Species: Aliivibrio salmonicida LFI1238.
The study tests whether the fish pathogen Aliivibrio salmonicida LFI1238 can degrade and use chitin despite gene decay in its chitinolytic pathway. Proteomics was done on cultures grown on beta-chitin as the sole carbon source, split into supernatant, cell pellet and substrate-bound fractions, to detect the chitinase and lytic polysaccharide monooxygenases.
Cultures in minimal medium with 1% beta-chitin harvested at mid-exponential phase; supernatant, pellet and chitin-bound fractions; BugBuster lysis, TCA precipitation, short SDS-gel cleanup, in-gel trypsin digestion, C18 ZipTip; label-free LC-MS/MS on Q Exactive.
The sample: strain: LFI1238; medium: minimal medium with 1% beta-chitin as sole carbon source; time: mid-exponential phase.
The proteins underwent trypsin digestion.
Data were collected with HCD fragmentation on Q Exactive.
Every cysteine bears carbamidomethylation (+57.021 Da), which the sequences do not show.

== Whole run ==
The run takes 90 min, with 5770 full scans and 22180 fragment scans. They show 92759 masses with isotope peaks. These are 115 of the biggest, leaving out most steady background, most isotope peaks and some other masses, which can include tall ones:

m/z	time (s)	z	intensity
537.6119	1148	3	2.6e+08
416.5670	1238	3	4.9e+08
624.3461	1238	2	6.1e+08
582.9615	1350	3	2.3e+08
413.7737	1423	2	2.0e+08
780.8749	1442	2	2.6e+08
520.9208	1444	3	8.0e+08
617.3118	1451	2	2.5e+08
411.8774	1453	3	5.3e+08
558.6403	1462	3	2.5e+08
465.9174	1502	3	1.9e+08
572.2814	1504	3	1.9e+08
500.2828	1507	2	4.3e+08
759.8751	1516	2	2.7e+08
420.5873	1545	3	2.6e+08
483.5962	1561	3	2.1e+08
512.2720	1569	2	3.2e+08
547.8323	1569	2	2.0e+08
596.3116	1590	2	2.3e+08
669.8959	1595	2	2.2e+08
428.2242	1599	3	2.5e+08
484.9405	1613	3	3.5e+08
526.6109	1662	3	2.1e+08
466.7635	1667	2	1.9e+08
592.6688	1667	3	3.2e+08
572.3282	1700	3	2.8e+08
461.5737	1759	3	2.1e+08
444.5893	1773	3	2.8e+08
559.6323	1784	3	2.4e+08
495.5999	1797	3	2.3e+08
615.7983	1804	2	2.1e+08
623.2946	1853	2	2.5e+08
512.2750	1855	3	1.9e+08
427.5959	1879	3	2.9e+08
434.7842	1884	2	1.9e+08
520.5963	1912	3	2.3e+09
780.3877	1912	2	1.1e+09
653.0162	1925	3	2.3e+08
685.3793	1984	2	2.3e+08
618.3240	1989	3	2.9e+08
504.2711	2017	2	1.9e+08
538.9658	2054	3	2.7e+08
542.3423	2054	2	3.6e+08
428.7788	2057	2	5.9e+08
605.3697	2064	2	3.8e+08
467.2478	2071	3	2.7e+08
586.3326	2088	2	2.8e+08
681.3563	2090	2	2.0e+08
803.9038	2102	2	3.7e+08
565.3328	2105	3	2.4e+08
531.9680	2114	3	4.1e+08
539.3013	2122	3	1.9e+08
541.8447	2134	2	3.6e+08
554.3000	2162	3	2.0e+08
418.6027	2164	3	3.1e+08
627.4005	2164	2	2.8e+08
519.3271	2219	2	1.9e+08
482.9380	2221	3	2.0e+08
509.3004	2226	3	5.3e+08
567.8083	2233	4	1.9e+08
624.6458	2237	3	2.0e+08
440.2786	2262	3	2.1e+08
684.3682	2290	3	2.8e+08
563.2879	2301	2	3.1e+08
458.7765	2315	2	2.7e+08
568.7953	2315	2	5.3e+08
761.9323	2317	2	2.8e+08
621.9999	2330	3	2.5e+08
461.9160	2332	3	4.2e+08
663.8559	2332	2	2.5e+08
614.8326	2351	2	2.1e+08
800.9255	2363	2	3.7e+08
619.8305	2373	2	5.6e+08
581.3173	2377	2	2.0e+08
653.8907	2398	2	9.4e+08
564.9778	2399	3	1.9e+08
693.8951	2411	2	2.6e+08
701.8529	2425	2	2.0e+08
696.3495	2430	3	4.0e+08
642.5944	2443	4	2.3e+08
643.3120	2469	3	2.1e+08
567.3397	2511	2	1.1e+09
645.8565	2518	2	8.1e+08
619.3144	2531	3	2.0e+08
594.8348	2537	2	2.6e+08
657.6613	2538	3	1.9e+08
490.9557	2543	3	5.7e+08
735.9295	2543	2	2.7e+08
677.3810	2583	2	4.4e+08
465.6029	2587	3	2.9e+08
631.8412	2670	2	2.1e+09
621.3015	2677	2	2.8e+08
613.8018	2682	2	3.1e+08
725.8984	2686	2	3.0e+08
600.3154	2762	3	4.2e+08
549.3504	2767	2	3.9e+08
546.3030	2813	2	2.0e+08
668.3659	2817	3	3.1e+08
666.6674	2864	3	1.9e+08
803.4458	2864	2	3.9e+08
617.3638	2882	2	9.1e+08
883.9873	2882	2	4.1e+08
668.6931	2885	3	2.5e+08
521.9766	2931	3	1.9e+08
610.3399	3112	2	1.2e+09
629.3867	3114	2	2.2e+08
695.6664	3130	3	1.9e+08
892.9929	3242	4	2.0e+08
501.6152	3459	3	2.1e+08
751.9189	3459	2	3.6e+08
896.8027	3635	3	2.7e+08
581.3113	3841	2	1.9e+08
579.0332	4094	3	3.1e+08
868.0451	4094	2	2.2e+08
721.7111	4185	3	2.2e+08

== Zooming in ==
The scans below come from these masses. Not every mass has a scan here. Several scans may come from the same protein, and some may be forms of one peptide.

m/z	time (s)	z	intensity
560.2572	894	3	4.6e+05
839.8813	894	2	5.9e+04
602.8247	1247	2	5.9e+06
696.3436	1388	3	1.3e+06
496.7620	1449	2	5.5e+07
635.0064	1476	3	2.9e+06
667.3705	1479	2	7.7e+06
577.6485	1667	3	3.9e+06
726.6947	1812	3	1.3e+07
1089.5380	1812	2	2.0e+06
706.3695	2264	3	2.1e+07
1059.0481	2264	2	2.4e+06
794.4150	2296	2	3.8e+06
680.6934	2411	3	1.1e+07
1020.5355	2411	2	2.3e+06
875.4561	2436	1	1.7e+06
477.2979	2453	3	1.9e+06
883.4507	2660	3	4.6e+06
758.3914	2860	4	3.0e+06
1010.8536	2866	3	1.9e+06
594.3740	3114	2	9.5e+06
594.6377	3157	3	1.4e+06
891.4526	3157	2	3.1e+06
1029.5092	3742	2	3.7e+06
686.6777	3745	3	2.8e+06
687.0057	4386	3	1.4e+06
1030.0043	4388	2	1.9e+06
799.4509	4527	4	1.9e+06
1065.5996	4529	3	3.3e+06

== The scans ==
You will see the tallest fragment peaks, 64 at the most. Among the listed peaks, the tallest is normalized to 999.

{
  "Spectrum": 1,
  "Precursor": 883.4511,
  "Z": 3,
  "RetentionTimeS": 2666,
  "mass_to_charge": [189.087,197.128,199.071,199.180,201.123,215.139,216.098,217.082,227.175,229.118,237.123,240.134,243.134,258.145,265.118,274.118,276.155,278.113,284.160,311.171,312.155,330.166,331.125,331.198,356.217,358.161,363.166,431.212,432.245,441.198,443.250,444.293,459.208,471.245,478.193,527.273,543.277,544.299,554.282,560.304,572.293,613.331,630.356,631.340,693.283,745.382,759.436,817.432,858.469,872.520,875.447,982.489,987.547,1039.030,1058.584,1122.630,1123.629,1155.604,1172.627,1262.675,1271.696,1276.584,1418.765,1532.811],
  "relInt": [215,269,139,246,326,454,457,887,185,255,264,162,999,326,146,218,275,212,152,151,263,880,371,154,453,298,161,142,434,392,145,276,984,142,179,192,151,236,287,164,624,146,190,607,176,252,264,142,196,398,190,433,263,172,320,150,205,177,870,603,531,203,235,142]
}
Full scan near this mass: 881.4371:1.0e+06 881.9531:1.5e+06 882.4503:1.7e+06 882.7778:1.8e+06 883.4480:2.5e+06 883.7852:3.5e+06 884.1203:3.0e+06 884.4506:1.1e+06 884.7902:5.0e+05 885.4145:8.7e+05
Best hit: TDLELISQDTNFVNADLKAQGVEK, 99%
Peak assignments:
243.134  int(LE)
459.208  b4
217.082  b2
330.166  b3
1172.627  y11
572.293  b5
631.340  y6
1271.696  y12
216.098  int(SQ)
215.139  int(LE-CO)
356.217  int(LEL)
432.245  y4
982.489  y18²⁺
872.520  y8
441.198  b4-H2O
331.125  int(SQD)
201.123  int(IS)
258.145  y2-H2O
1058.584  y10
358.161  int(DLE)
554.282  b5-H2O
276.155  y2
759.436  y7
312.155  b3-H2O
987.547  y9
229.118  int(DL)
199.180  int(LI-CO)
544.299  a5
1418.765  y13
189.087  a2
227.175  int(LI)
478.193  int(DTNF)
1155.604  y11-NH3
1039.030  y19²⁺
560.304  y5
363.166  int(TNF)
543.277  y5-NH3
613.331  y6-H2O
443.250  int(ELIS)
431.212  a4
471.245  int(DLEL)
817.432  y15²⁺
1532.811  y14
199.071  b2-H2O

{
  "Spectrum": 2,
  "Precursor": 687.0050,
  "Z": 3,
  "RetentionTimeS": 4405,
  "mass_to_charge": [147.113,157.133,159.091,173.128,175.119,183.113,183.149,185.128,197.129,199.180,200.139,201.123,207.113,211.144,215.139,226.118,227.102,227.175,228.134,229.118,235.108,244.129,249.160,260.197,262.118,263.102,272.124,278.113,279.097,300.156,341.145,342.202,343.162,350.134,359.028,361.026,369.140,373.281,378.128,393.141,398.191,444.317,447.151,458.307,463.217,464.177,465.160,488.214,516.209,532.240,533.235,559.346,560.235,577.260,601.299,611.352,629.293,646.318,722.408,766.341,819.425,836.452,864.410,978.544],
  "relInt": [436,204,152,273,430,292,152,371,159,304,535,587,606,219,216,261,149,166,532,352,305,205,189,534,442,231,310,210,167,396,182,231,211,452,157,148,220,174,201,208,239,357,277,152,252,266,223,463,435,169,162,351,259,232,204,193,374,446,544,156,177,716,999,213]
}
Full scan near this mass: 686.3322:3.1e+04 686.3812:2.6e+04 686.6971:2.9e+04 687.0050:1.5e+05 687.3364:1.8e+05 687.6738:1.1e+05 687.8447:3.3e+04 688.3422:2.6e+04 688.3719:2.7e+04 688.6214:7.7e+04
Best hit: N[+0.9840]GVFNISFDDLNYDALIK, 98%
Peak assignments:
836.452  y7
722.408  y6
260.197  y2
350.134  int(SFD)
646.318  b6
147.113  y1
516.209  b5-NH3
300.156  int(DAL)
629.293  b6-NH3
444.317  y4
559.346  y5
272.124  b3
464.177  int(NYDA)
463.217  int(ISFD)
465.160  int(SFDD)
343.162  int(DLN)
393.141  int(NYD)
244.129  a3
378.128  int(FDD)
819.425  y7-NH3
373.281  y3
533.235  b5

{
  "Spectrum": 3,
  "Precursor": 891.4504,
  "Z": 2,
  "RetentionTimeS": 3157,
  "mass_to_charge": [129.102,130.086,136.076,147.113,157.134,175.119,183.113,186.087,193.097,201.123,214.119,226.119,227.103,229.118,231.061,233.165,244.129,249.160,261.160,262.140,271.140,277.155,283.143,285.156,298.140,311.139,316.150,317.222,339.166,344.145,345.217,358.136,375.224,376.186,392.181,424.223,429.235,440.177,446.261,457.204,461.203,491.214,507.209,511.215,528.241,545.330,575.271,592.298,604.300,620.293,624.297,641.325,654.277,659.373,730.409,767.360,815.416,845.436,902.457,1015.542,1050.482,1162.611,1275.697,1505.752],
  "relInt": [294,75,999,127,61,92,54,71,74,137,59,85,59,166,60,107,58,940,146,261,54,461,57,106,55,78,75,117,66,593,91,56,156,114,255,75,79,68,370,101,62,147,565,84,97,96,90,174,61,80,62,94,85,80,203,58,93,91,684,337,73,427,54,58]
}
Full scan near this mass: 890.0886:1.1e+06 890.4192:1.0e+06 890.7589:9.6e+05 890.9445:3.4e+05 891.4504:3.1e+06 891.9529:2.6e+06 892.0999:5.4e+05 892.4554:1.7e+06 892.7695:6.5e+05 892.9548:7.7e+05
Best hit: YLDDIFIGDANVAIDK, 99%
Peak assignments:
136.076  immonium Y
249.160  a2
902.457  y9
344.145  int(LDD)
507.209  b4
277.155  b2
1162.611  y11
446.261  y4
1015.542  y10
129.102  y1-H2O
262.140  y2
392.181  b3
730.409  y7
592.298  a5
229.118  int(LD)
375.224  y3
491.214  int(DDIF)
261.160  int(IF)
201.123  int(LD-CO)
147.113  y1
376.186  int(DIF)
233.165  int(IF-CO)
285.156  int(ANV)
545.330  y5
845.436  y8
659.373  y6
620.293  b5
429.235  y4-NH3
130.086  y1-NH3
186.087  int(AN)
231.061  int(DD)
214.119  int(NV)
767.360  b6
244.129  y2-H2O
1505.752  y14
358.136  int(GDAN)
1275.697  y12

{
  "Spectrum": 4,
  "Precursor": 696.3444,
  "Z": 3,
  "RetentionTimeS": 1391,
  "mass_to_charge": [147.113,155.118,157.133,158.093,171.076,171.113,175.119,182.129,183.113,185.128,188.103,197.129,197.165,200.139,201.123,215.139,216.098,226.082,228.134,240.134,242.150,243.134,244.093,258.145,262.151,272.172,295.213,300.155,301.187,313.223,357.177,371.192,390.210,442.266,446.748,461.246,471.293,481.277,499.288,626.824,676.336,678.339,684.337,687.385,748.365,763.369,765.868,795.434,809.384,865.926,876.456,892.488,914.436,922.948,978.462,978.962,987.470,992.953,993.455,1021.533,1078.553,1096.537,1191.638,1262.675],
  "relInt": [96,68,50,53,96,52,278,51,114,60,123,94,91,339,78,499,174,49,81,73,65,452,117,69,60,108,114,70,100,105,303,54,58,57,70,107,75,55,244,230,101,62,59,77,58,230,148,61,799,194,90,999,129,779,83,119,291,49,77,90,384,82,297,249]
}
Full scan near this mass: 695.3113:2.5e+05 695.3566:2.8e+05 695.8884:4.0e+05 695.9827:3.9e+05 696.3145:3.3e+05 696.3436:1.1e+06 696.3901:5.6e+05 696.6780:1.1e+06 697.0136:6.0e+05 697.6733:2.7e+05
Best hit: IENISYDRGYLSSQAQSR, 99%
Peak assignments:
809.384  y14²⁺
922.948  y16²⁺
215.139  a2
243.134  b2
357.177  b3
987.470  y17²⁺
175.119  y1
626.824  y11²⁺
763.369  y7
865.926  y15²⁺
216.098  int(SQ)
765.868  y13²⁺
914.436  y16-NH3²⁺
188.103  int(SQ-CO)
978.962  y17-NH3²⁺
244.093  int(EN)
183.113  int(IS-H2O)
461.246  y4
676.336  y6
876.456  y8
978.462  y17-H2O²⁺
1096.537  y10
228.134  int(NI)
201.123  int(IS)
262.151  y2
684.337  y12²⁺
390.210  y3
158.093  y1-NH3
226.082  int(EN-H2O)
Another precursor seems to contribute: KALGEPSAFTTLR (2+), giving b2 200.139, b3 313.223, b5 499.288, y7 795.434, y8 892.488, y9 1021.533, y10 1078.553, y11 1191.638, y12 1262.675

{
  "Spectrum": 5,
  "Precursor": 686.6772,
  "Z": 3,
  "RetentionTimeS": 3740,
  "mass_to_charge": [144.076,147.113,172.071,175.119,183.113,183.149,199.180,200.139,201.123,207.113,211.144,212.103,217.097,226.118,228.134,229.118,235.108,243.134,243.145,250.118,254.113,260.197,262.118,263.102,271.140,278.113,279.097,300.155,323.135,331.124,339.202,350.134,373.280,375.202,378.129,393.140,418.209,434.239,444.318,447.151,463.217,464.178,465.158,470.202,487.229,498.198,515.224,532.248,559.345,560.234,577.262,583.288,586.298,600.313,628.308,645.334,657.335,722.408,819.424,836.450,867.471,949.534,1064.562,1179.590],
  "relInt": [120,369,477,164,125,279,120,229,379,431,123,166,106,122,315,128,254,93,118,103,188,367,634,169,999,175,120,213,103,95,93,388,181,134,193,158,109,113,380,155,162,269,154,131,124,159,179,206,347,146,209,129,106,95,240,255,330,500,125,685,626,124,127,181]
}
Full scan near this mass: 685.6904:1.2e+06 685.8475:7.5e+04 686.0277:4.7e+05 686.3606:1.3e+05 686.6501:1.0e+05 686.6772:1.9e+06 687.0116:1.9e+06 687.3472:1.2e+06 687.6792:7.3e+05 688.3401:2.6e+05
Relative to scan 2, this peptide measures about 0.98 Da lighter. Recurring here: scan 2's y1, y2, y3, y4, y5, y6 and y7. Moved by the same mass: scan 2's b3 to 271.140, b5 to 532.248, b6 to 645.334.
Best hit: NGVFNISFDDLNYDALIK, 99%
Peak assignments:
271.140  b3
836.450  y7
262.118  int(FN)
722.408  y6
172.071  b2
207.113  int(SF-CO)
350.134  int(SFD)
444.318  y4
201.123  int(IS)
147.113  y1
260.197  y2
559.345  y5
228.134  int(NI)
464.178  int(NYDA)
645.334  b6
235.108  int(SF)
628.308  b6-NH3
200.139  int(NI-CO)
300.155  int(DAL)
532.248  b5
378.129  int(FDD)
254.113  b3-NH3
373.280  y3
1179.590  y10
515.224  b5-NH3
278.113  int(NY)
263.102  int(FD)
463.217  int(ISFD)
393.140  int(NYD)
465.158  int(SFDD)
375.202  int(FNI)
229.118  int(DL)
1064.562  y9
183.113  int(IS-H2O)
819.424  y7-NH3
949.534  y8
144.076  a2
279.097  int(YD)
243.145  a3
418.209  b4
217.097  int(SF-H2O)
250.118  int(NY-CO)

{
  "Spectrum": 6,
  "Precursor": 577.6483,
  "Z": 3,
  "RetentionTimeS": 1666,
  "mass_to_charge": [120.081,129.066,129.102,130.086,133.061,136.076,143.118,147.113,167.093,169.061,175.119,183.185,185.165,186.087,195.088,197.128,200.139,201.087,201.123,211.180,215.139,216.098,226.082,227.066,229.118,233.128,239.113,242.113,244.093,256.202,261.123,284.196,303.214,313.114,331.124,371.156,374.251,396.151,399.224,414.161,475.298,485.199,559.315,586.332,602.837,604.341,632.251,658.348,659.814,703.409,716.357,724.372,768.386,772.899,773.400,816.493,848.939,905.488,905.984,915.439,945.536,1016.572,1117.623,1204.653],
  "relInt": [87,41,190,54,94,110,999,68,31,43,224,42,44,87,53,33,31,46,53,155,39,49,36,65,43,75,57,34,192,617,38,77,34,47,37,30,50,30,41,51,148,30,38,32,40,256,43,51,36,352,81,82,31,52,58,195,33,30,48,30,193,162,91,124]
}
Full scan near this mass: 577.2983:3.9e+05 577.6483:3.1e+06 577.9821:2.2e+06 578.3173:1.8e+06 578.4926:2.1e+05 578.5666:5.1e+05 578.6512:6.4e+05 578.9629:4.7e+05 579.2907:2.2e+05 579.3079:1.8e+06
Best hit: no reliable match

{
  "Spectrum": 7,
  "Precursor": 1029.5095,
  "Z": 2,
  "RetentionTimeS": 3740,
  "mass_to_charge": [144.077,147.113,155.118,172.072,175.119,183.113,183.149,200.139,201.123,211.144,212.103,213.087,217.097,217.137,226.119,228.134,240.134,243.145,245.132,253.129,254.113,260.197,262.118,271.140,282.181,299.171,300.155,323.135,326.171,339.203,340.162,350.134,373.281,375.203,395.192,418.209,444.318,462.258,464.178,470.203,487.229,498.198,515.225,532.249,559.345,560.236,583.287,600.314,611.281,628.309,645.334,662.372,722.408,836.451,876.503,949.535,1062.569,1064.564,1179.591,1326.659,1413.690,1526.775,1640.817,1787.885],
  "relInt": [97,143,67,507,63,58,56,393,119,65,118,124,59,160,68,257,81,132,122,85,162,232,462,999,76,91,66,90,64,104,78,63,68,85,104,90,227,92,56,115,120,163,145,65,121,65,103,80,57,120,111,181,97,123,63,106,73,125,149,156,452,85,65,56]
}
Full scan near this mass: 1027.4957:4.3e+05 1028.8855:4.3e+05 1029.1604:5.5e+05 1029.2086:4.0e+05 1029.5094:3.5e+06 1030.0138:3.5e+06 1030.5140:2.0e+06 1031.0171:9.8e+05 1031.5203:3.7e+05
Same neutral mass as scan 5, at another charge and at about the same time. The peaks in common include scan 5's y3, y4, y5, y6, y7, y8, y9 and y10.
Best hit: NGVFNISFDDLNYDALIK, 99%
Peak assignments:
271.140  b3
172.072  b2
262.118  int(FN)
1413.690  y12
200.139  int(NI-CO)
228.134  int(NI)
260.197  y2
444.318  y4
254.113  b3-NH3
1326.659  y11
1179.591  y10
515.225  b5-NH3
147.113  y1
243.145  a3
1064.564  y9
836.451  y7
559.345  y5
628.309  b6-NH3
201.123  int(IS)
645.334  b6
949.535  y8
722.408  y6
144.077  a2
418.209  b4
1526.775  y13
375.203  int(FNI)
253.129  b3-H2O
373.281  y3
300.155  int(DAL)
532.249  b5
1640.817  y14
350.134  int(SFD)
183.113  int(IS-H2O)
464.178  int(NYDA)
1787.885  y15

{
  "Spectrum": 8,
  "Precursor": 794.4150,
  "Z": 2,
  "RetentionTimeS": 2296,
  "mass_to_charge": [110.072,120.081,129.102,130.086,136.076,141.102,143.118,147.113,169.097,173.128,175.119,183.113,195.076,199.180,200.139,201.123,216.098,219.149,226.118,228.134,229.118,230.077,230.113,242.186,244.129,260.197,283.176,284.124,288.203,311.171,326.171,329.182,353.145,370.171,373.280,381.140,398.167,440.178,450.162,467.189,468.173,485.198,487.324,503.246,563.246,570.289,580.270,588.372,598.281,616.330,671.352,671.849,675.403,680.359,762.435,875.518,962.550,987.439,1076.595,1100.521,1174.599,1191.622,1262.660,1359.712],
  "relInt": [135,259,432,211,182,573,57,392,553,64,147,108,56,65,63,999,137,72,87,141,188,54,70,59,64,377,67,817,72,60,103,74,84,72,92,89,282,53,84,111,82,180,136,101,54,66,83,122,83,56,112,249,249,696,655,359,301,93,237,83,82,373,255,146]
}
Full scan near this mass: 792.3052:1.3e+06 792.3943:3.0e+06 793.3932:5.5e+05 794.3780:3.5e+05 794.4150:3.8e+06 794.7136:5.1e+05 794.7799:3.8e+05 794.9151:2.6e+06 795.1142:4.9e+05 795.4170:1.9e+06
Best hit: DLPADNSLSSTNILK, 99%
Peak assignments:
201.123  a2
284.124  int(PAD)
680.359  y13²⁺
762.435  y7
141.102  int(PA-CO)
169.097  int(PA)
129.102  y1-H2O
147.113  y1
260.197  y2
1191.622  y11
875.518  y8
962.550  y9
398.167  int(PADN)
1262.660  y12
675.403  y6
671.849  y13-NH3²⁺
1076.595  y10
130.086  y1-NH3
229.118  b2
485.198  int(PADNS)
1359.712  y13
228.134  int(NI)
216.098  int(TN)
487.324  y4
588.372  y5
671.352  y13-H2O²⁺
326.171  b3
373.280  y3
598.281  int(PADNSL)
1174.599  y11-NH3
329.182  int(TNI)
200.139  int(NI-CO)
311.171  int(TNI-H2O)
242.186  y2-H2O
230.077  int(DN)

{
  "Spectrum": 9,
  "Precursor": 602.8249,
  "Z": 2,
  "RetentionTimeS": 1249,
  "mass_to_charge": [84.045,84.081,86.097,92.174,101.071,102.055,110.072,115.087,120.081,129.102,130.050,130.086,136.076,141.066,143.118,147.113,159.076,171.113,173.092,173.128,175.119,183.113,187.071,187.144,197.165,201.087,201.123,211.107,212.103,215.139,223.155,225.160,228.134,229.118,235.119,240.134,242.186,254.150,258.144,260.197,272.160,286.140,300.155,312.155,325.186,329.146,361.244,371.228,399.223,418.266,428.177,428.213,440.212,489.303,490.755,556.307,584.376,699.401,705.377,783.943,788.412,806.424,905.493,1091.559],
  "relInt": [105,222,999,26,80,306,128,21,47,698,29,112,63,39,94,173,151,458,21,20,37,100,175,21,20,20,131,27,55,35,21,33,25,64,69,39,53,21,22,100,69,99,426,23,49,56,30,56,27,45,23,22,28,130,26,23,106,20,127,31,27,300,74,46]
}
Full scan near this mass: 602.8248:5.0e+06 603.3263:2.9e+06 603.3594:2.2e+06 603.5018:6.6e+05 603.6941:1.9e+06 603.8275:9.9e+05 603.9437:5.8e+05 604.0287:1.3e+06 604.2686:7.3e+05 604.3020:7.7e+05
Best hit: LGEVTTDAGTLK, 99%
Peak assignments:
86.097  immonium L/I
129.102  y1-H2O
171.113  b2
300.155  b3
102.055  immonium E
806.424  y8
84.081  immonium K-NH3
187.071  int(GE)
147.113  y1
159.076  int(GT)
201.123  int(VT)
489.303  y5
705.377  y7
130.086  y1-NH3
84.045  immonium E-H2O
183.113  int(VT-H2O)
260.197  y2
286.140  int(GEV)
143.118  a2
905.493  y9
272.160  a3
229.118  int(EV)
371.228  a4
242.186  y2-H2O
1091.559  y11
418.266  y4
141.066  int(GT-H2O)
215.139  int(TL)
361.244  y3
788.412  y8-H2O
211.107  int(EV-H2O)
399.223  b4
187.144  int(TL-CO)
173.128  int(VT-CO)

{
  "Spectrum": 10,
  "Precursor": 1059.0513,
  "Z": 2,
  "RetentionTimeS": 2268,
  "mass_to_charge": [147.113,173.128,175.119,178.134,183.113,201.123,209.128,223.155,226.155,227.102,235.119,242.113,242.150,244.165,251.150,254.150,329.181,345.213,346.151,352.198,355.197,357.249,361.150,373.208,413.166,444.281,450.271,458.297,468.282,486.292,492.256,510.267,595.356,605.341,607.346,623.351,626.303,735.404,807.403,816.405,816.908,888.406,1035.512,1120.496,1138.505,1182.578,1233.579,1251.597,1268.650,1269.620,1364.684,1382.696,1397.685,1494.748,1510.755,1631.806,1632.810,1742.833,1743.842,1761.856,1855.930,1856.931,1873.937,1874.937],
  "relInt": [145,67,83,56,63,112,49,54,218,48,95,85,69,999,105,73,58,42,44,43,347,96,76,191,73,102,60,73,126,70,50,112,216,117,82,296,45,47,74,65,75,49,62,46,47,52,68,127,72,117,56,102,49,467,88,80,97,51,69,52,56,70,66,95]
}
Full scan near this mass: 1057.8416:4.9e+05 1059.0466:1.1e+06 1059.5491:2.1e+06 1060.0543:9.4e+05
Best hit: ISATIHPEGEFSLQYSLPK, 99%
Peak assignments:
244.165  y2
1494.748  y13
355.197  b4-H2O
623.351  b6
226.155  y2-H2O
595.356  a6
373.208  b4
147.113  y1
1251.597  b12-H2O
468.282  b5-H2O
1269.620  b12
605.341  b6-H2O
201.123  b2
251.150  int(IH)
444.281  y4
1382.696  b13
1632.810  y14+i
357.249  y3
235.119  int(HP)
1874.937  b17+i
1510.755  b14
607.346  y5
1631.806  y14
816.908  y14²⁺+i
807.403  y14-H2O²⁺
458.297  a5
254.150  b3-H2O
413.166  int(PEGE)
1268.650  y11
486.292  b5
1856.931  b17-H2O+i
1743.842  b16-H2O+i
242.150  int(LQ)
173.128  a2
1873.937  b17
816.405  y14²⁺
183.113  b2-H2O
1035.512  b10
329.181  int(SLQ)
1855.930  b17-H2O
1364.684  b13-H2O
223.155  int(IH-CO)
1182.578  b11
1742.833  b16-H2O
1397.685  y12
227.102  int(PE)
735.404  y6
626.303  b12-H2O²⁺
352.198  int(TIH)
345.213  a4

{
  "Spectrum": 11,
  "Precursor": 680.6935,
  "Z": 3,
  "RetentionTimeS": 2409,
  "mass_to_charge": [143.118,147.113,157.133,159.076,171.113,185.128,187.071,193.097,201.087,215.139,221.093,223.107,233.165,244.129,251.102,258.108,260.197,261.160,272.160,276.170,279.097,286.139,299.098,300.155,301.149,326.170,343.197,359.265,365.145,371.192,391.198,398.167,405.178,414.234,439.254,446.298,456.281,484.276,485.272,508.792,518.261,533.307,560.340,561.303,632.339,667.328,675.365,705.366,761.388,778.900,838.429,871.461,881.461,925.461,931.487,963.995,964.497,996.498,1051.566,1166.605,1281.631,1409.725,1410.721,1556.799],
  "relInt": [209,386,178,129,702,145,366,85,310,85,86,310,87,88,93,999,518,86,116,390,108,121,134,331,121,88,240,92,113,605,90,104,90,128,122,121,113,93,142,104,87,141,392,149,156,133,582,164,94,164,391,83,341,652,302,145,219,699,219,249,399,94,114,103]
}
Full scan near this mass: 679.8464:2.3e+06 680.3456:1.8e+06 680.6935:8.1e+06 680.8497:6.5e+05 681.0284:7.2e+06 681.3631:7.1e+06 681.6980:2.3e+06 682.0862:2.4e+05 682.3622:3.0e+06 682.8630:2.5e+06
Best hit: IGEAIFKDGIASYDNSVIK, 99%
Peak assignments:
258.108  int(GEA)
171.113  b2
996.498  y9
925.461  y8
371.192  b4
675.365  y6
260.197  y2
1281.631  y12
560.340  y5
838.429  y7
276.170  int(FK)
147.113  y1
187.071  int(GE)
300.155  b3
223.107  int(SY-CO)
201.087  int(EA)
931.487  b9
1166.605  y11
343.197  a4
964.497  y18²⁺+i
143.118  a2
157.133  int(AI-CO)
705.366  y13²⁺
778.900  y14²⁺
963.995  y18²⁺
185.128  int(AI)
159.076  int(AS)
414.234  int(KDGI)
301.149  int(KDG)
446.298  y4
286.139  int(DGI)
272.160  a3
1410.721  y13+i
456.281  a5
279.097  int(YD)
1556.799  y14
1409.725  y13
251.102  int(SY)
484.276  b5
359.265  y3
391.198  int(FKD)
244.129  int(KD)
233.165  int(IF-CO)
261.160  int(IF)
215.139  y4-NH3²⁺

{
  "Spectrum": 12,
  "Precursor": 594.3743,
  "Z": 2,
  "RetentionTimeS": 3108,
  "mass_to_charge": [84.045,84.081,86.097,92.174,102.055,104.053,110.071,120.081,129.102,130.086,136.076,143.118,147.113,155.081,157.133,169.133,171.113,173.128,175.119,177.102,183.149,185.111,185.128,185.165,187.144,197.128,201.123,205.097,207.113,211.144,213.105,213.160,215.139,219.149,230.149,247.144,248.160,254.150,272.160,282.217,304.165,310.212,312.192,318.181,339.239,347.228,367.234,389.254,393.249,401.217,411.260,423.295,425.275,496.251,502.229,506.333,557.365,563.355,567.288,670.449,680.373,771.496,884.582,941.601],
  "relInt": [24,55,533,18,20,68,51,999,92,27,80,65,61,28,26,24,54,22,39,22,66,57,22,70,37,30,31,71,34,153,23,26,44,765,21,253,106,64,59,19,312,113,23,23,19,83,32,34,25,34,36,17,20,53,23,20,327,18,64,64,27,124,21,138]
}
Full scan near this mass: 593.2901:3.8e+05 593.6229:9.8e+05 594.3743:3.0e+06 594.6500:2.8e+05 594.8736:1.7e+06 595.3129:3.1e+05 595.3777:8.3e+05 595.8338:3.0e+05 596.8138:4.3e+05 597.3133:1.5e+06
Best hit: VFGLTLPLVTK, 99%
Peak assignments:
120.081  immonium F
219.149  a2
86.097  immonium L/I
557.365  y5
304.165  b3
247.144  b2
211.144  int(LP)
941.601  y9
771.496  y7
310.212  int(PLV)
248.160  y2
129.102  y1-H2O
347.228  y3
205.097  int(FG)
185.165  int(LV-CO)
183.149  int(LP-CO)
143.118  int(GL-CO)
670.449  y6
254.150  int(GLT-H2O)
147.113  y1
272.160  int(GLT)
84.081  immonium K-NH3
171.113  int(GL)
215.139  int(LT)
187.144  int(LT-CO)
411.260  int(PLVT)
201.123  int(VT)
197.128  int(LT-H2O)
130.086  y1-NH3
213.160  int(LV)
318.181  int(FGL)
312.192  int(TLP)
173.128  int(VT-CO)
177.102  int(FG-CO)
230.149  y2-H2O
884.582  y8
425.275  int(LTLP)
423.295  int(LPLV)

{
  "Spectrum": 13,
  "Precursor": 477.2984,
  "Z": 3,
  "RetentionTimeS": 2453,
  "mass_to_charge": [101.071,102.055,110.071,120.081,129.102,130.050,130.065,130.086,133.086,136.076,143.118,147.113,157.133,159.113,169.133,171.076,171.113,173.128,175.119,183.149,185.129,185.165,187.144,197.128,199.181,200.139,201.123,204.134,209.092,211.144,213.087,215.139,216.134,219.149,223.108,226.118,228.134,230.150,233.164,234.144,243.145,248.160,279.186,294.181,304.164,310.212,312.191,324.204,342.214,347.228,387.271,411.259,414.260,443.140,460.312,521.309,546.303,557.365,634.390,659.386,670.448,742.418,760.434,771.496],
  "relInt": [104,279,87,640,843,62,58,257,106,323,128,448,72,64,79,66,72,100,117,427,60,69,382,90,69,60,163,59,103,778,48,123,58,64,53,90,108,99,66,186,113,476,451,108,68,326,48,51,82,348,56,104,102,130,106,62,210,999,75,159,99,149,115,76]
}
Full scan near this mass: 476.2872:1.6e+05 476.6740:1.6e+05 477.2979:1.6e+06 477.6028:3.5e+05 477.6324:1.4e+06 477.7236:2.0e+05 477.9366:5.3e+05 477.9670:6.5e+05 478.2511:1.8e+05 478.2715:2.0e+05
Compared with scan 12, this peptide measures about 242.14 Da heavier. The peaks in common include that scan's y1, y2, y3, y5, y6 and y7. Shifted by that mass: scan 12's b3 to 546.303 (b5 here).
Best hit: NKVFGLTLPLVTK, 99%
Peak assignments:
557.365  y5
129.102  y1-H2O
211.144  int(LP)
120.081  immonium F
248.160  y2
279.186  y5²⁺
147.113  y1
183.149  int(LP-CO)
187.144  int(LT-CO)
347.228  y3
310.212  int(PLV)
130.086  y1-NH3
546.303  b5
201.123  int(VT)
659.386  b6
742.418  b7-H2O
143.118  int(GL-CO)
215.139  int(LT)
760.434  b7
243.145  b2
294.181  int(TLP-H2O)
460.312  y4
411.259  int(PLVT)
173.128  int(VT-CO)
230.150  y2-H2O
670.448  y6
226.118  b2-NH3
197.128  int(LT-H2O)
342.214  b3
771.496  y7
171.113  int(GL)
304.164  int(VFG)
324.204  b3-H2O
312.191  int(TLP)

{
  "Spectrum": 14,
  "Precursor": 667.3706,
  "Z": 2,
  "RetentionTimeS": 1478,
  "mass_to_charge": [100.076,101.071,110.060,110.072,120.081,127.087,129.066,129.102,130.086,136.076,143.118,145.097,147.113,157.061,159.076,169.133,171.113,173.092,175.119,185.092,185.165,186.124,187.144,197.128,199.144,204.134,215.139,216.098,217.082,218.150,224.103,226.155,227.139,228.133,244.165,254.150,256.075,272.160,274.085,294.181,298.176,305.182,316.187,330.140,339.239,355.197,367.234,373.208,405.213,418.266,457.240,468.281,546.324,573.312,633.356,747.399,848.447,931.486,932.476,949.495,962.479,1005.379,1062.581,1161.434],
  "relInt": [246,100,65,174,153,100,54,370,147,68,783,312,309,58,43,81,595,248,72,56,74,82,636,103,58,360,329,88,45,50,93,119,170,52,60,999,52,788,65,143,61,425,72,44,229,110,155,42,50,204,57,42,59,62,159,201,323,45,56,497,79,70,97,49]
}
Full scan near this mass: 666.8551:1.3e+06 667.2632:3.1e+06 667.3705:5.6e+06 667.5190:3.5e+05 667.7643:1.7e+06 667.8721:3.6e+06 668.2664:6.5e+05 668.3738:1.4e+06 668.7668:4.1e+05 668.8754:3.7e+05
Best hit: GLTLTTNSQLTGK, 99%
Peak assignments:
254.150  b3-H2O
272.160  b3
143.118  a2
187.144  int(LT-CO)
171.113  b2
949.495  y9
305.182  y3
129.102  y1-H2O
204.134  y2
215.139  int(LT)
848.447  y8
147.113  y1
418.266  y4
747.399  y7
633.356  y6
367.234  b4-H2O
130.086  y1-NH3
197.128  int(LT-H2O)
101.071  immonium Q
1062.581  y10
216.098  int(TN)
186.124  y2-H2O
316.187  int(TLT)
573.312  y11-H2O²⁺
298.176  int(TLT-H2O)
244.165  a3
546.324  y5
932.476  y9-NH3
931.486  y9-H2O
330.140  int(NSQ)
159.076  int(TG)
468.281  b5-H2O

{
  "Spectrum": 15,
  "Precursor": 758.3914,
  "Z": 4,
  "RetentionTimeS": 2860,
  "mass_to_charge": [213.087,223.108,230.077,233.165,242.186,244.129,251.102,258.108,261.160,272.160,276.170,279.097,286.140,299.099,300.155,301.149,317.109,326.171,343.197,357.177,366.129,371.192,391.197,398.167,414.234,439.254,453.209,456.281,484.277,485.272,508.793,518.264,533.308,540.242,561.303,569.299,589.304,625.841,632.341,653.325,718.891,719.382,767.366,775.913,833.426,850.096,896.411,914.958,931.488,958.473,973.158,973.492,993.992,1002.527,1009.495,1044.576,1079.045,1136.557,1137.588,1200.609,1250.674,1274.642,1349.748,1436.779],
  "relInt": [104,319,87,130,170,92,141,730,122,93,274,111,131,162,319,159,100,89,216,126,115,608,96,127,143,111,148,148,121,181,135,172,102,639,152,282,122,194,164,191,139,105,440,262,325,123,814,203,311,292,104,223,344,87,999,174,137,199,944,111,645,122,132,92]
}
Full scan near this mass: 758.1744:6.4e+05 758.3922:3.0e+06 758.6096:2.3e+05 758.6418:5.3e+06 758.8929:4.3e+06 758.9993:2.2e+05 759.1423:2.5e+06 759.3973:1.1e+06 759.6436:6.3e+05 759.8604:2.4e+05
Relative to scan 11, this peptide measures about 990.48 Da heavier. Recurring here: scan 11's b3, b4, b5 and b9. Shifted by that mass, divided by the ion's charge: that scan's y1 to 1137.588 (y9 here), y2 to 1250.674 (y10 here), y3 to 1349.748 (y11 here), y4 to 1436.779 (y12 here), y13²⁺ to 1200.609 (y21²⁺ here).
Best hit: IGEAIFKDGIASYDNSVIKIENISYDR, 99%
Peak assignments:
1009.495  y8
1137.588  y9
896.411  y7
258.108  int(GEA)
1250.674  y10
540.242  y4
371.192  b4
767.366  y6
993.992  y17²⁺
833.426  y14²⁺
223.108  int(SY-CO)
300.155  b3
931.488  b9
958.473  y16²⁺
569.299  y9²⁺
276.170  int(FK)
775.913  y13²⁺
973.492  y26³⁺+i
343.197  a4
914.958  y15²⁺
1136.557  y20²⁺
625.841  y10²⁺
653.325  y5
485.272  int(KIEN)
1044.576  b10
242.186  int(IK)
299.099  int(DNS-H2O)
301.149  int(KDG)
456.281  a5
453.209  y3
414.234  int(KDGI)
251.102  int(SY)
718.891  y12²⁺
1079.045  y19²⁺
1349.748  y11
286.140  int(DGI)
233.165  int(IF-CO)
357.177  int(IEN)
261.160  int(IF)
484.277  b5
366.129  int(SYD)
1200.609  y21²⁺
279.097  int(YD)
973.158  y26³⁺
317.109  int(DNS)
391.197  int(FKD)
272.160  a3
1436.779  y12
244.129  int(KD)
1002.527  b19-H2O²⁺
230.077  int(DN)

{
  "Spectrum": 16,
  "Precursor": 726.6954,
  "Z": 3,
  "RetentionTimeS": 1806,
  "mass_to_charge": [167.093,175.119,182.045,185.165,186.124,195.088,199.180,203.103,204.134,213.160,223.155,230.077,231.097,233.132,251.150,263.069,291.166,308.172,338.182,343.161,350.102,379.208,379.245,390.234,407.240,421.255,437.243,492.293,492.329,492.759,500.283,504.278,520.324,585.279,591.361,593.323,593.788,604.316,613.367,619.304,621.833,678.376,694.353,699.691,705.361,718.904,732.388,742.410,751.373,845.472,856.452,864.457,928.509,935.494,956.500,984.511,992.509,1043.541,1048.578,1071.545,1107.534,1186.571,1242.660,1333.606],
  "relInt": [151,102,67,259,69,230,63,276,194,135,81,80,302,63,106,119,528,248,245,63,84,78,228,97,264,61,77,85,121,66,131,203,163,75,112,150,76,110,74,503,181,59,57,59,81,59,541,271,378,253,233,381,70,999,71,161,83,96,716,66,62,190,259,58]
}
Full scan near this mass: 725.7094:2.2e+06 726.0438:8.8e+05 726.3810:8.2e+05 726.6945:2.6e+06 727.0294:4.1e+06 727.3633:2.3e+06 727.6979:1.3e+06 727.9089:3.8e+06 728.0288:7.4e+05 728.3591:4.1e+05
Best hit: TELRLENQSDM[+15.9949]LIDNVSGK, 99%
Peak assignments:
732.388  y7
291.166  y3
619.304  y6
231.097  b2
203.103  a2
742.410  b6
845.472  y8
856.452  b7
504.278  y5
204.134  y2
1186.571  b10
984.511  b8
500.283  b4
390.234  y4
1043.541  a9
350.102  int(SDM[+15.9949])
992.509  y9
705.361  precursor-CH4SO³⁺
593.788  b10²⁺
585.279  b10-NH3²⁺
613.367  b5
928.509  y9-CH4SO
186.124  y2-H2O
492.759  b8²⁺
1071.545  b9
343.161  int(IDN)
1107.534  y10
1333.606  b11

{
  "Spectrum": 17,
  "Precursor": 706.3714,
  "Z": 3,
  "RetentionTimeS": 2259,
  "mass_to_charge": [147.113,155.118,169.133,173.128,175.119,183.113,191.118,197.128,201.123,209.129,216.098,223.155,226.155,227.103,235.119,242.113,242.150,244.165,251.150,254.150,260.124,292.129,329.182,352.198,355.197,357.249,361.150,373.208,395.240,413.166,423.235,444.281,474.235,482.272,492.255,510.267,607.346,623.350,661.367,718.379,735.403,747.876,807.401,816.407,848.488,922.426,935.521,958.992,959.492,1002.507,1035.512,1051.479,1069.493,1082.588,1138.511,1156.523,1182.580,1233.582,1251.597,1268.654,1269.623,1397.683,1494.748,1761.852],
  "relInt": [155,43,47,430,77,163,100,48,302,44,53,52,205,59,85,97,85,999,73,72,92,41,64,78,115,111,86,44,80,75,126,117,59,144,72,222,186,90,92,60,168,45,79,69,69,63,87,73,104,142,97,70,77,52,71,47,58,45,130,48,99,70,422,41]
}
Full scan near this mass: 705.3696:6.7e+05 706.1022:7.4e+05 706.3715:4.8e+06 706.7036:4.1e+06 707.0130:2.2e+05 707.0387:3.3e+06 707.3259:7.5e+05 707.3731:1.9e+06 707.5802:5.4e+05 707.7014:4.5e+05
The same neutral mass as scan 10, at another charge and at about the same time. Shared peaks include scan 10's y3, y4, y5, y6, y11, y12, y13 and y14²⁺.
Best hit: ISATIHPEGEFSLQYSLPK, 99%
Peak assignments:
244.165  y2
173.128  a2
1494.748  y13
201.123  b2
226.155  y2-H2O
607.346  y5
735.403  y6
183.113  b2-H2O
147.113  y1
1002.507  y18²⁺
1251.597  b12-H2O
423.235  int(ATIH)
444.281  y4
355.197  b4-H2O
357.249  y3
959.492  y17²⁺+i
1035.512  b10
242.113  int(SAT-H2O)
260.124  int(SAT)
623.350  b6
935.521  y8
242.150  int(LQ)
235.119  int(HP)
807.401  y14-H2O²⁺
352.198  int(TIH)
413.166  int(PEGE)
251.150  int(IH)
958.992  y17²⁺
254.150  b3-H2O
1397.683  y12
848.488  y7
816.407  y14²⁺
329.182  int(SLQ)
718.379  y6-NH3
227.103  int(PE)
1182.580  b11
1082.588  y9
223.155  int(IH-CO)
1268.654  y11
747.876  y13²⁺
373.208  b4
292.129  int(QY)

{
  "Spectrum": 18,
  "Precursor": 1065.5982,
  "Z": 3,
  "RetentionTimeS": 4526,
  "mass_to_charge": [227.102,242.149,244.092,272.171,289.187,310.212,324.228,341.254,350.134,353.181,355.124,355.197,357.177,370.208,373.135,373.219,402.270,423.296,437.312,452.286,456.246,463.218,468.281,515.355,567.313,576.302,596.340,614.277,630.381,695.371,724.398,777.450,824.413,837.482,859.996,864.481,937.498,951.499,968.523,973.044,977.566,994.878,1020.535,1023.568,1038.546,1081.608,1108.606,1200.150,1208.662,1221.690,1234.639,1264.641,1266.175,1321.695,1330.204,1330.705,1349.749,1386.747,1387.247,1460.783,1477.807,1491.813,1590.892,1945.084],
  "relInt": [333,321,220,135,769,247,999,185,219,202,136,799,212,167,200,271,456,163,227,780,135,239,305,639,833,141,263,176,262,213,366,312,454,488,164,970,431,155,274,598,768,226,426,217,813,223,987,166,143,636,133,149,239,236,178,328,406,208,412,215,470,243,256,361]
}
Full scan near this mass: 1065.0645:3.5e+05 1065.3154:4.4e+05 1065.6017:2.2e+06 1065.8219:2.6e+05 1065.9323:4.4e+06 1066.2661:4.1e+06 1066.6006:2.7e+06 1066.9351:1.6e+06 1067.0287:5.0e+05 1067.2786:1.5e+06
Best hit: LVPLLQDQELTPEKIQQLMLSFDLLAAK, 99%
Peak assignments:
324.228  int(PLL)
1108.606  y10
864.481  y8
567.313  int(PLLQD)
355.197  int(PEK)
452.286  int(PLLQ)
289.187  y3
977.566  y9
515.355  y5
1221.690  y11
973.044  y17²⁺
1477.807  y13
402.270  y4
1387.247  y24²⁺+i
1349.749  y12
724.398  int(PEKIQQ)
1945.084  y17
227.102  int(PE)
1330.705  y23²⁺+i
242.149  int(LQ)
777.450  y7
468.281  int(PEKI)
596.340  int(PEKIQ)
630.381  y6
1590.892  y14
310.212  b3
1491.813  y26²⁺
463.218  int(LSFD)
1266.175  y22²⁺
1321.695  y23-NH3²⁺
994.878  y26³⁺
244.092  int(QD)
350.134  int(SFD)
1023.568  y18²⁺
1460.783  y13-NH3
695.371  int(PLLQDQ)
357.177  int(LQD)
1386.747  y24²⁺
373.135  int(DQE)
1330.204  y23²⁺
370.208  int(IQQ)
1200.150  y21-NH3²⁺
859.996  y15²⁺
423.296  b4
1208.662  y21²⁺
355.124  int(DQE-H2O)
456.246  int(TPEK)

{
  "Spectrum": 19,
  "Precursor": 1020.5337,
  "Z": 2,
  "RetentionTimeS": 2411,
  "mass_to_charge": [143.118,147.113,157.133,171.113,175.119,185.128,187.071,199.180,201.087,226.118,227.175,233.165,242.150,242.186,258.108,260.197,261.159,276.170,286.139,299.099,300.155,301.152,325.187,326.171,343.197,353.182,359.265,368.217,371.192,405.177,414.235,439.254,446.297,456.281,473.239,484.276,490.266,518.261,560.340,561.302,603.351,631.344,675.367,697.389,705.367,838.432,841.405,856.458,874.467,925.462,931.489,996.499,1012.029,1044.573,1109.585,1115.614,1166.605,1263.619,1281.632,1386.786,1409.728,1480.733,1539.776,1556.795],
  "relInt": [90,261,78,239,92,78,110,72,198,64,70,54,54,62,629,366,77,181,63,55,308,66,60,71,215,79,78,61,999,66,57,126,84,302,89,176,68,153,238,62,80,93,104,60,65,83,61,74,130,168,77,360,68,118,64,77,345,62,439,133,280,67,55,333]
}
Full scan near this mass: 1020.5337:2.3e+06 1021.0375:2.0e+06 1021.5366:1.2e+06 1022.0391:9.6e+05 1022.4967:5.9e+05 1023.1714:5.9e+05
The same neutral mass as scan 11, at another charge and at about the same time. Shared peaks include that scan's y7, y8, y9, y11, y12, y13, y13²⁺ and y14.
Best hit: IGEAIFKDGIASYDNSVIK, 99%
Peak assignments:
371.192  b4
258.108  int(GEA)
1281.632  y12
260.197  y2
996.499  y9
1166.605  y11
1556.795  y14
300.155  b3
456.281  a5
1409.728  y13
147.113  y1
171.113  b2
560.340  y5
343.197  a4
201.087  int(EA)
276.170  int(FK)
484.276  b5
925.462  y8
874.467  b8
1044.573  b10
187.071  int(GE)
675.367  y6
631.344  b6
143.118  a2
446.297  y4
838.432  y7
603.351  a6
353.182  b4-H2O
185.128  int(AI)
157.133  int(AI-CO)
359.265  y3
931.489  b9
261.159  int(IF)
1115.614  b11
856.458  b8-H2O
1012.029  precursor-NH3²⁺
1480.733  b14
301.152  int(KDG)
705.367  y13²⁺
1109.585  y10
286.139  int(DGI)
242.186  y2-H2O
1263.619  y12-H2O
841.405  b16²⁺
414.235  int(KDGI)
1539.776  y14-NH3
242.150  int(GIA)
233.165  int(IF-CO)

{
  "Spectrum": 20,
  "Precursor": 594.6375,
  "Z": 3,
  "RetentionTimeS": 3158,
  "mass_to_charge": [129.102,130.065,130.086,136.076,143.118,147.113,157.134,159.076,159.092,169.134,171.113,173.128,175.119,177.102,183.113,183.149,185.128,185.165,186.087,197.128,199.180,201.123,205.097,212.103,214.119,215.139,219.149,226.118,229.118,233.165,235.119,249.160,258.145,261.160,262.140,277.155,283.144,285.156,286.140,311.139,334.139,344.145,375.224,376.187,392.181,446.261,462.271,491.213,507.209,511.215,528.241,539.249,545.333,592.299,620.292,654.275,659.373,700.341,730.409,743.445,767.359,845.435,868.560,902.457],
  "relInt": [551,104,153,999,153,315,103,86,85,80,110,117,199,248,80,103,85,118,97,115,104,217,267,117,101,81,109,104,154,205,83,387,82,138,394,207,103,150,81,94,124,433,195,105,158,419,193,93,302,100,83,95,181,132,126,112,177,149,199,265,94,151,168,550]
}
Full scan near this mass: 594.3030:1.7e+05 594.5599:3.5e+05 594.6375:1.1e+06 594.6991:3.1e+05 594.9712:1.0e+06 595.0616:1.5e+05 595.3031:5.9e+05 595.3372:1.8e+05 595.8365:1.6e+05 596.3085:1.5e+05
The same neutral mass as scan 3, at another charge and at about the same time. The peaks in common include scan 3's y2, y3, y4, y5, y6, y7, y8 and y9.
Best hit: YLDDIFIGDANVAIDK, 99%
Peak assignments:
136.076  immonium Y
129.102  y1-H2O
902.457  y9
344.145  int(LDD)
446.261  y4
262.140  y2
249.160  a2
147.113  y1
507.209  b4
201.123  int(LD-CO)
277.155  b2
233.165  int(IF-CO)
730.409  y7
375.224  y3
545.333  y5
659.373  y6
392.181  b3
229.118  int(LD)
130.086  y1-NH3
143.118  int(IG-CO)
845.435  y8
285.156  int(ANV)
261.160  int(IF)
592.299  a5
620.292  b5
171.113  int(IG)
376.187  int(DIF)
157.134  int(AI-CO)
214.119  int(NV)
186.087  int(AN)
767.359  b6
491.213  int(DDIF)
185.128  int(AI)
286.140  int(IGD)

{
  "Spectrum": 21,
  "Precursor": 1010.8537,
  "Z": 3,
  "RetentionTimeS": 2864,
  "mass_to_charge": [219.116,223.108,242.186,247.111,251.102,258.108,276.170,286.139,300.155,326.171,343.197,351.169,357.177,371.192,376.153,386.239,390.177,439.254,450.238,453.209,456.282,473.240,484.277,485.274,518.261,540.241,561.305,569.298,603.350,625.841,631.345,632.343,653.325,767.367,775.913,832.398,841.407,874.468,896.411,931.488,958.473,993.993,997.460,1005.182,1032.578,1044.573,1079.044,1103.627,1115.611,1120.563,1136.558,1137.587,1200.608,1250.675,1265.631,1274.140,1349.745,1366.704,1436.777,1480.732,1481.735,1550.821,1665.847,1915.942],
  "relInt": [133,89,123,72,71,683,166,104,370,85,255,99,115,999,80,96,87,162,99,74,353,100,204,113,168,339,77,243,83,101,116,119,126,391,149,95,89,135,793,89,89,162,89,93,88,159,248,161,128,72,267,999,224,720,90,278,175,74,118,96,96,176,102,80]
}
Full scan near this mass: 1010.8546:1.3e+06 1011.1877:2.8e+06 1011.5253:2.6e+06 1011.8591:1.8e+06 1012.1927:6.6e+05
Same neutral mass as scan 15, in a different charge state and at about the same time. Shared peaks include scan 15's y11, y12, y13²⁺, y16²⁺, y17²⁺, y19²⁺, y20²⁺ and y21²⁺.
Best hit: IGEAIFKDGIASYDNSVIKIENISYDR, 99%
Peak assignments:
371.192  b4
1137.587  y9
896.411  y7
1250.675  y10
258.108  int(GEA)
767.367  y6
300.155  b3
456.282  a5
540.241  y4
1274.140  y22²⁺
1136.558  y20²⁺
343.197  a4
1079.044  y19²⁺
569.298  y9²⁺
1200.608  y21²⁺
484.277  b5
1550.821  y13
1349.745  y11
276.170  int(FK)
993.993  y17²⁺
1044.573  b10
775.913  y13²⁺
874.468  b8
1115.611  b11
653.325  y5
242.186  int(IK)
1436.777  y12
631.345  b6
357.177  int(IEN)
485.274  int(KIEN)
286.139  int(DGI)
1665.847  y14
625.841  y10²⁺
1481.735  b14+i
1480.732  b14
832.398  b16-H2O²⁺
1005.182  precursor-NH3³⁺
1265.631  y22-NH3²⁺
841.407  b16²⁺
223.108  int(SY-CO)
958.473  y16²⁺
931.488  b9
603.350  a6
1915.942  y16
453.209  y3
1120.563  y9-NH3
251.102  int(SY)

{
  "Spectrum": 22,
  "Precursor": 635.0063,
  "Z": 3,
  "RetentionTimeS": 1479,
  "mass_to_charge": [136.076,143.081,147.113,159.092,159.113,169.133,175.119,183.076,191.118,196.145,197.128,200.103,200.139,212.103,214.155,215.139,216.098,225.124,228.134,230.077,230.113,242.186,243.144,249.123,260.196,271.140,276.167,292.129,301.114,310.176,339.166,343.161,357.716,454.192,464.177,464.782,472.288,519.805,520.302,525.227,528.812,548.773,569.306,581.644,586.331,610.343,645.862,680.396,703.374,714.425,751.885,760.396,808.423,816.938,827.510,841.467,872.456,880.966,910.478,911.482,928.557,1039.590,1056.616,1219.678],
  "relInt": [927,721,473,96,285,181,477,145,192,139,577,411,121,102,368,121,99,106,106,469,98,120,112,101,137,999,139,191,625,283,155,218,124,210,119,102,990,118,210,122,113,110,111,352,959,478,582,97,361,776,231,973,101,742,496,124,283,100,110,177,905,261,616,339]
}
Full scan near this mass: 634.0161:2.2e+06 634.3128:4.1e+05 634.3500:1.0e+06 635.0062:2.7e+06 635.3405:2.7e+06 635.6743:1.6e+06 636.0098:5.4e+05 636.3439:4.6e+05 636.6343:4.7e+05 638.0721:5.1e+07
Best hit: AAQINDAYQTLKNPVTR, 99%
Peak assignments:
271.140  b3
472.288  y4
760.396  y13²⁺
586.331  y5
136.076  immonium Y
928.557  y8
714.425  y6
816.938  y14²⁺
143.081  b2
301.114  int(NDA)
1056.616  y9
645.862  y11²⁺
197.128  int(PV)
827.510  y7
610.343  y10²⁺
175.119  y1
230.077  int(ND)
200.103  int(AQ)
703.374  y12²⁺
1219.678  y10
872.456  y15-NH3²⁺
1039.590  y9-NH3
751.885  y13-NH3²⁺
343.161  int(IND)
520.302  y9-NH3²⁺
292.129  int(YQ)
169.133  int(PV-CO)
276.167  y2
357.716  y6²⁺
215.139  int(TL)
242.186  int(LK)
464.177  int(NDAY)
519.805  y9-H2O²⁺
528.812  y9²⁺
243.144  a3
569.306  y5-NH3
228.134  y4-NH3²⁺
212.103  int(NP)
464.782  y8²⁺
808.423  y14-NH3²⁺
880.966  y15²⁺
230.113  int(QT)

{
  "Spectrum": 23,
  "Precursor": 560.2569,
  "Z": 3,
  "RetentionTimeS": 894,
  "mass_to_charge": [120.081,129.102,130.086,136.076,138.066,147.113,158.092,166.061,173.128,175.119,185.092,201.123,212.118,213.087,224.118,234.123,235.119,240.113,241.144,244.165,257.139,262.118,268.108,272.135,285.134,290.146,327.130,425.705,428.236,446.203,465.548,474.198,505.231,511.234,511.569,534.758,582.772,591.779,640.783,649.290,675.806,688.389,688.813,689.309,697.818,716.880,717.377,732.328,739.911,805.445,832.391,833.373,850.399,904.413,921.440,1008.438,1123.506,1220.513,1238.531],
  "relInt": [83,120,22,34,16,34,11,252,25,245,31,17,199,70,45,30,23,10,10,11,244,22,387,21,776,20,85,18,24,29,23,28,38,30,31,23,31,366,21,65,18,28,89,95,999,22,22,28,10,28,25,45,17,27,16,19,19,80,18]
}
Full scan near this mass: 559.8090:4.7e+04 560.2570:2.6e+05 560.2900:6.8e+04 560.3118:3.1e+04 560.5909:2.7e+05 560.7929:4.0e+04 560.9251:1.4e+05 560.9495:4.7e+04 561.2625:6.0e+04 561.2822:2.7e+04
Best hit: FHPDNFATSSERDR, 99%
Peak assignments:
697.818  y12²⁺
285.134  b2
591.779  y10²⁺
175.119  y1
257.139  a2
689.309  y12-NH3²⁺
688.813  y12-H2O²⁺
327.130  int(PDN)
120.081  immonium F
213.087  int(PD)
649.290  y11²⁺
833.373  y7-NH3
185.092  int(PD-CO)
582.772  y10-H2O²⁺
511.569  y13³⁺+i
511.234  y13³⁺
234.123  int(NF-CO)
474.198  int(PDNF)
732.328  y6-NH3
904.413  y8-NH3
832.391  y7-H2O
428.236  y3-H2O
534.758  y9²⁺
465.548  y12³⁺
235.119  int(HP)
262.118  int(NF)
640.783  y11-NH3²⁺
272.135  y2-H2O
290.146  y2
425.705  y7²⁺
850.399  y7
921.440  y8
158.092  y1-NH3

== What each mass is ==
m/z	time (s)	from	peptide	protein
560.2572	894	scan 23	FHPDNFATSSERDR	hscB
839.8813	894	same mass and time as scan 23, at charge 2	FHPDNFATSSERDR	hscB
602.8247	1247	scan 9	LGEVTTDAGTLK	Lipoprotein (B6EHR3)
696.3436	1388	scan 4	IENISYDRGYLSSQAQSR	Lipoprotein (B6EHR3)
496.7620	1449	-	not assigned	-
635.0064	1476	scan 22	AAQINDAYQTLKNPVTR	hscB
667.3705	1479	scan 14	GLTLTTNSQLTGK	Lipoprotein (B6EHR3)
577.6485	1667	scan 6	not assigned	-
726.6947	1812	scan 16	TELRLENQSDM[+15.9949]LIDNVSGK	Lipoprotein (B6EHR3)
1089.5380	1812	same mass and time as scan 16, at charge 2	TELRLENQSDM[+15.9949]LIDNVSGK	Lipoprotein (B6EHR3)
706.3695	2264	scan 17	ISATIHPEGEFSLQYSLPK	Lipoprotein (B6EHR3)
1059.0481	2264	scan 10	ISATIHPEGEFSLQYSLPK	Lipoprotein (B6EHR3)
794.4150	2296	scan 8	DLPADNSLSSTNILK	Lipoprotein (B6EHR3)
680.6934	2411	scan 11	IGEAIFKDGIASYDNSVIK	Lipoprotein (B6EHR3)
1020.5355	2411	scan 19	IGEAIFKDGIASYDNSVIK	Lipoprotein (B6EHR3)
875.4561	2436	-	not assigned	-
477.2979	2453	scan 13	NKVFGLTLPLVTK	tyrS
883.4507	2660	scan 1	TDLELISQDTNFVNADLKAQGVEK	Lipoprotein (B6EHR3)
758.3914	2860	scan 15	IGEAIFKDGIASYDNSVIKIENISYDR	Lipoprotein (B6EHR3)
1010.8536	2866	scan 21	IGEAIFKDGIASYDNSVIKIENISYDR	Lipoprotein (B6EHR3)
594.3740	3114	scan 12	VFGLTLPLVTK	tyrS
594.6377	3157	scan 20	YLDDIFIGDANVAIDK	Lipoprotein (B6EHR3)
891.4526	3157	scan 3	YLDDIFIGDANVAIDK	Lipoprotein (B6EHR3)
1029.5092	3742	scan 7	NGVFNISFDDLNYDALIK	Lipoprotein (B6EHR3)
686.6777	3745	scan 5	NGVFNISFDDLNYDALIK	Lipoprotein (B6EHR3)
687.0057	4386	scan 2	N[+0.9840]GVFNISFDDLNYDALIK	Lipoprotein (B6EHR3)
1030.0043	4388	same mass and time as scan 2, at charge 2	N[+0.9840]GVFNISFDDLNYDALIK	Lipoprotein (B6EHR3)
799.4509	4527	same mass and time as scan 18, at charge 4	LVPLLQDQELTPEKIQQLMLSFDLLAAK	Lipoprotein (B6EHR3)
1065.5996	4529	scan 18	LVPLLQDQELTPEKIQQLMLSFDLLAAK	Lipoprotein (B6EHR3)

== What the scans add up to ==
- Scans 1, 2, 3, 4, 5, 7, 8, 9, 10, 11, 14, 15, 16, 17, 18, 19, 20 and 21: 12 peptides of Lipoprotein (VSAL_I2040, B6EHR3). These scans cover residues 27-63, 115-151, 159-196, 201-216 and 246-318 of its 433 residues.
- Scans 12 and 13: 2 peptides of Tyrosine--tRNA ligase (tyrS, B6EHW3). These scans cover residues 219-231 of its 426 residues.
- Scans 22 and 23: 2 peptides of Co-chaperone protein HscB homolog (hscB, B6EGX8). These scans cover residues 31-44 and 51-67 of its 171 residues.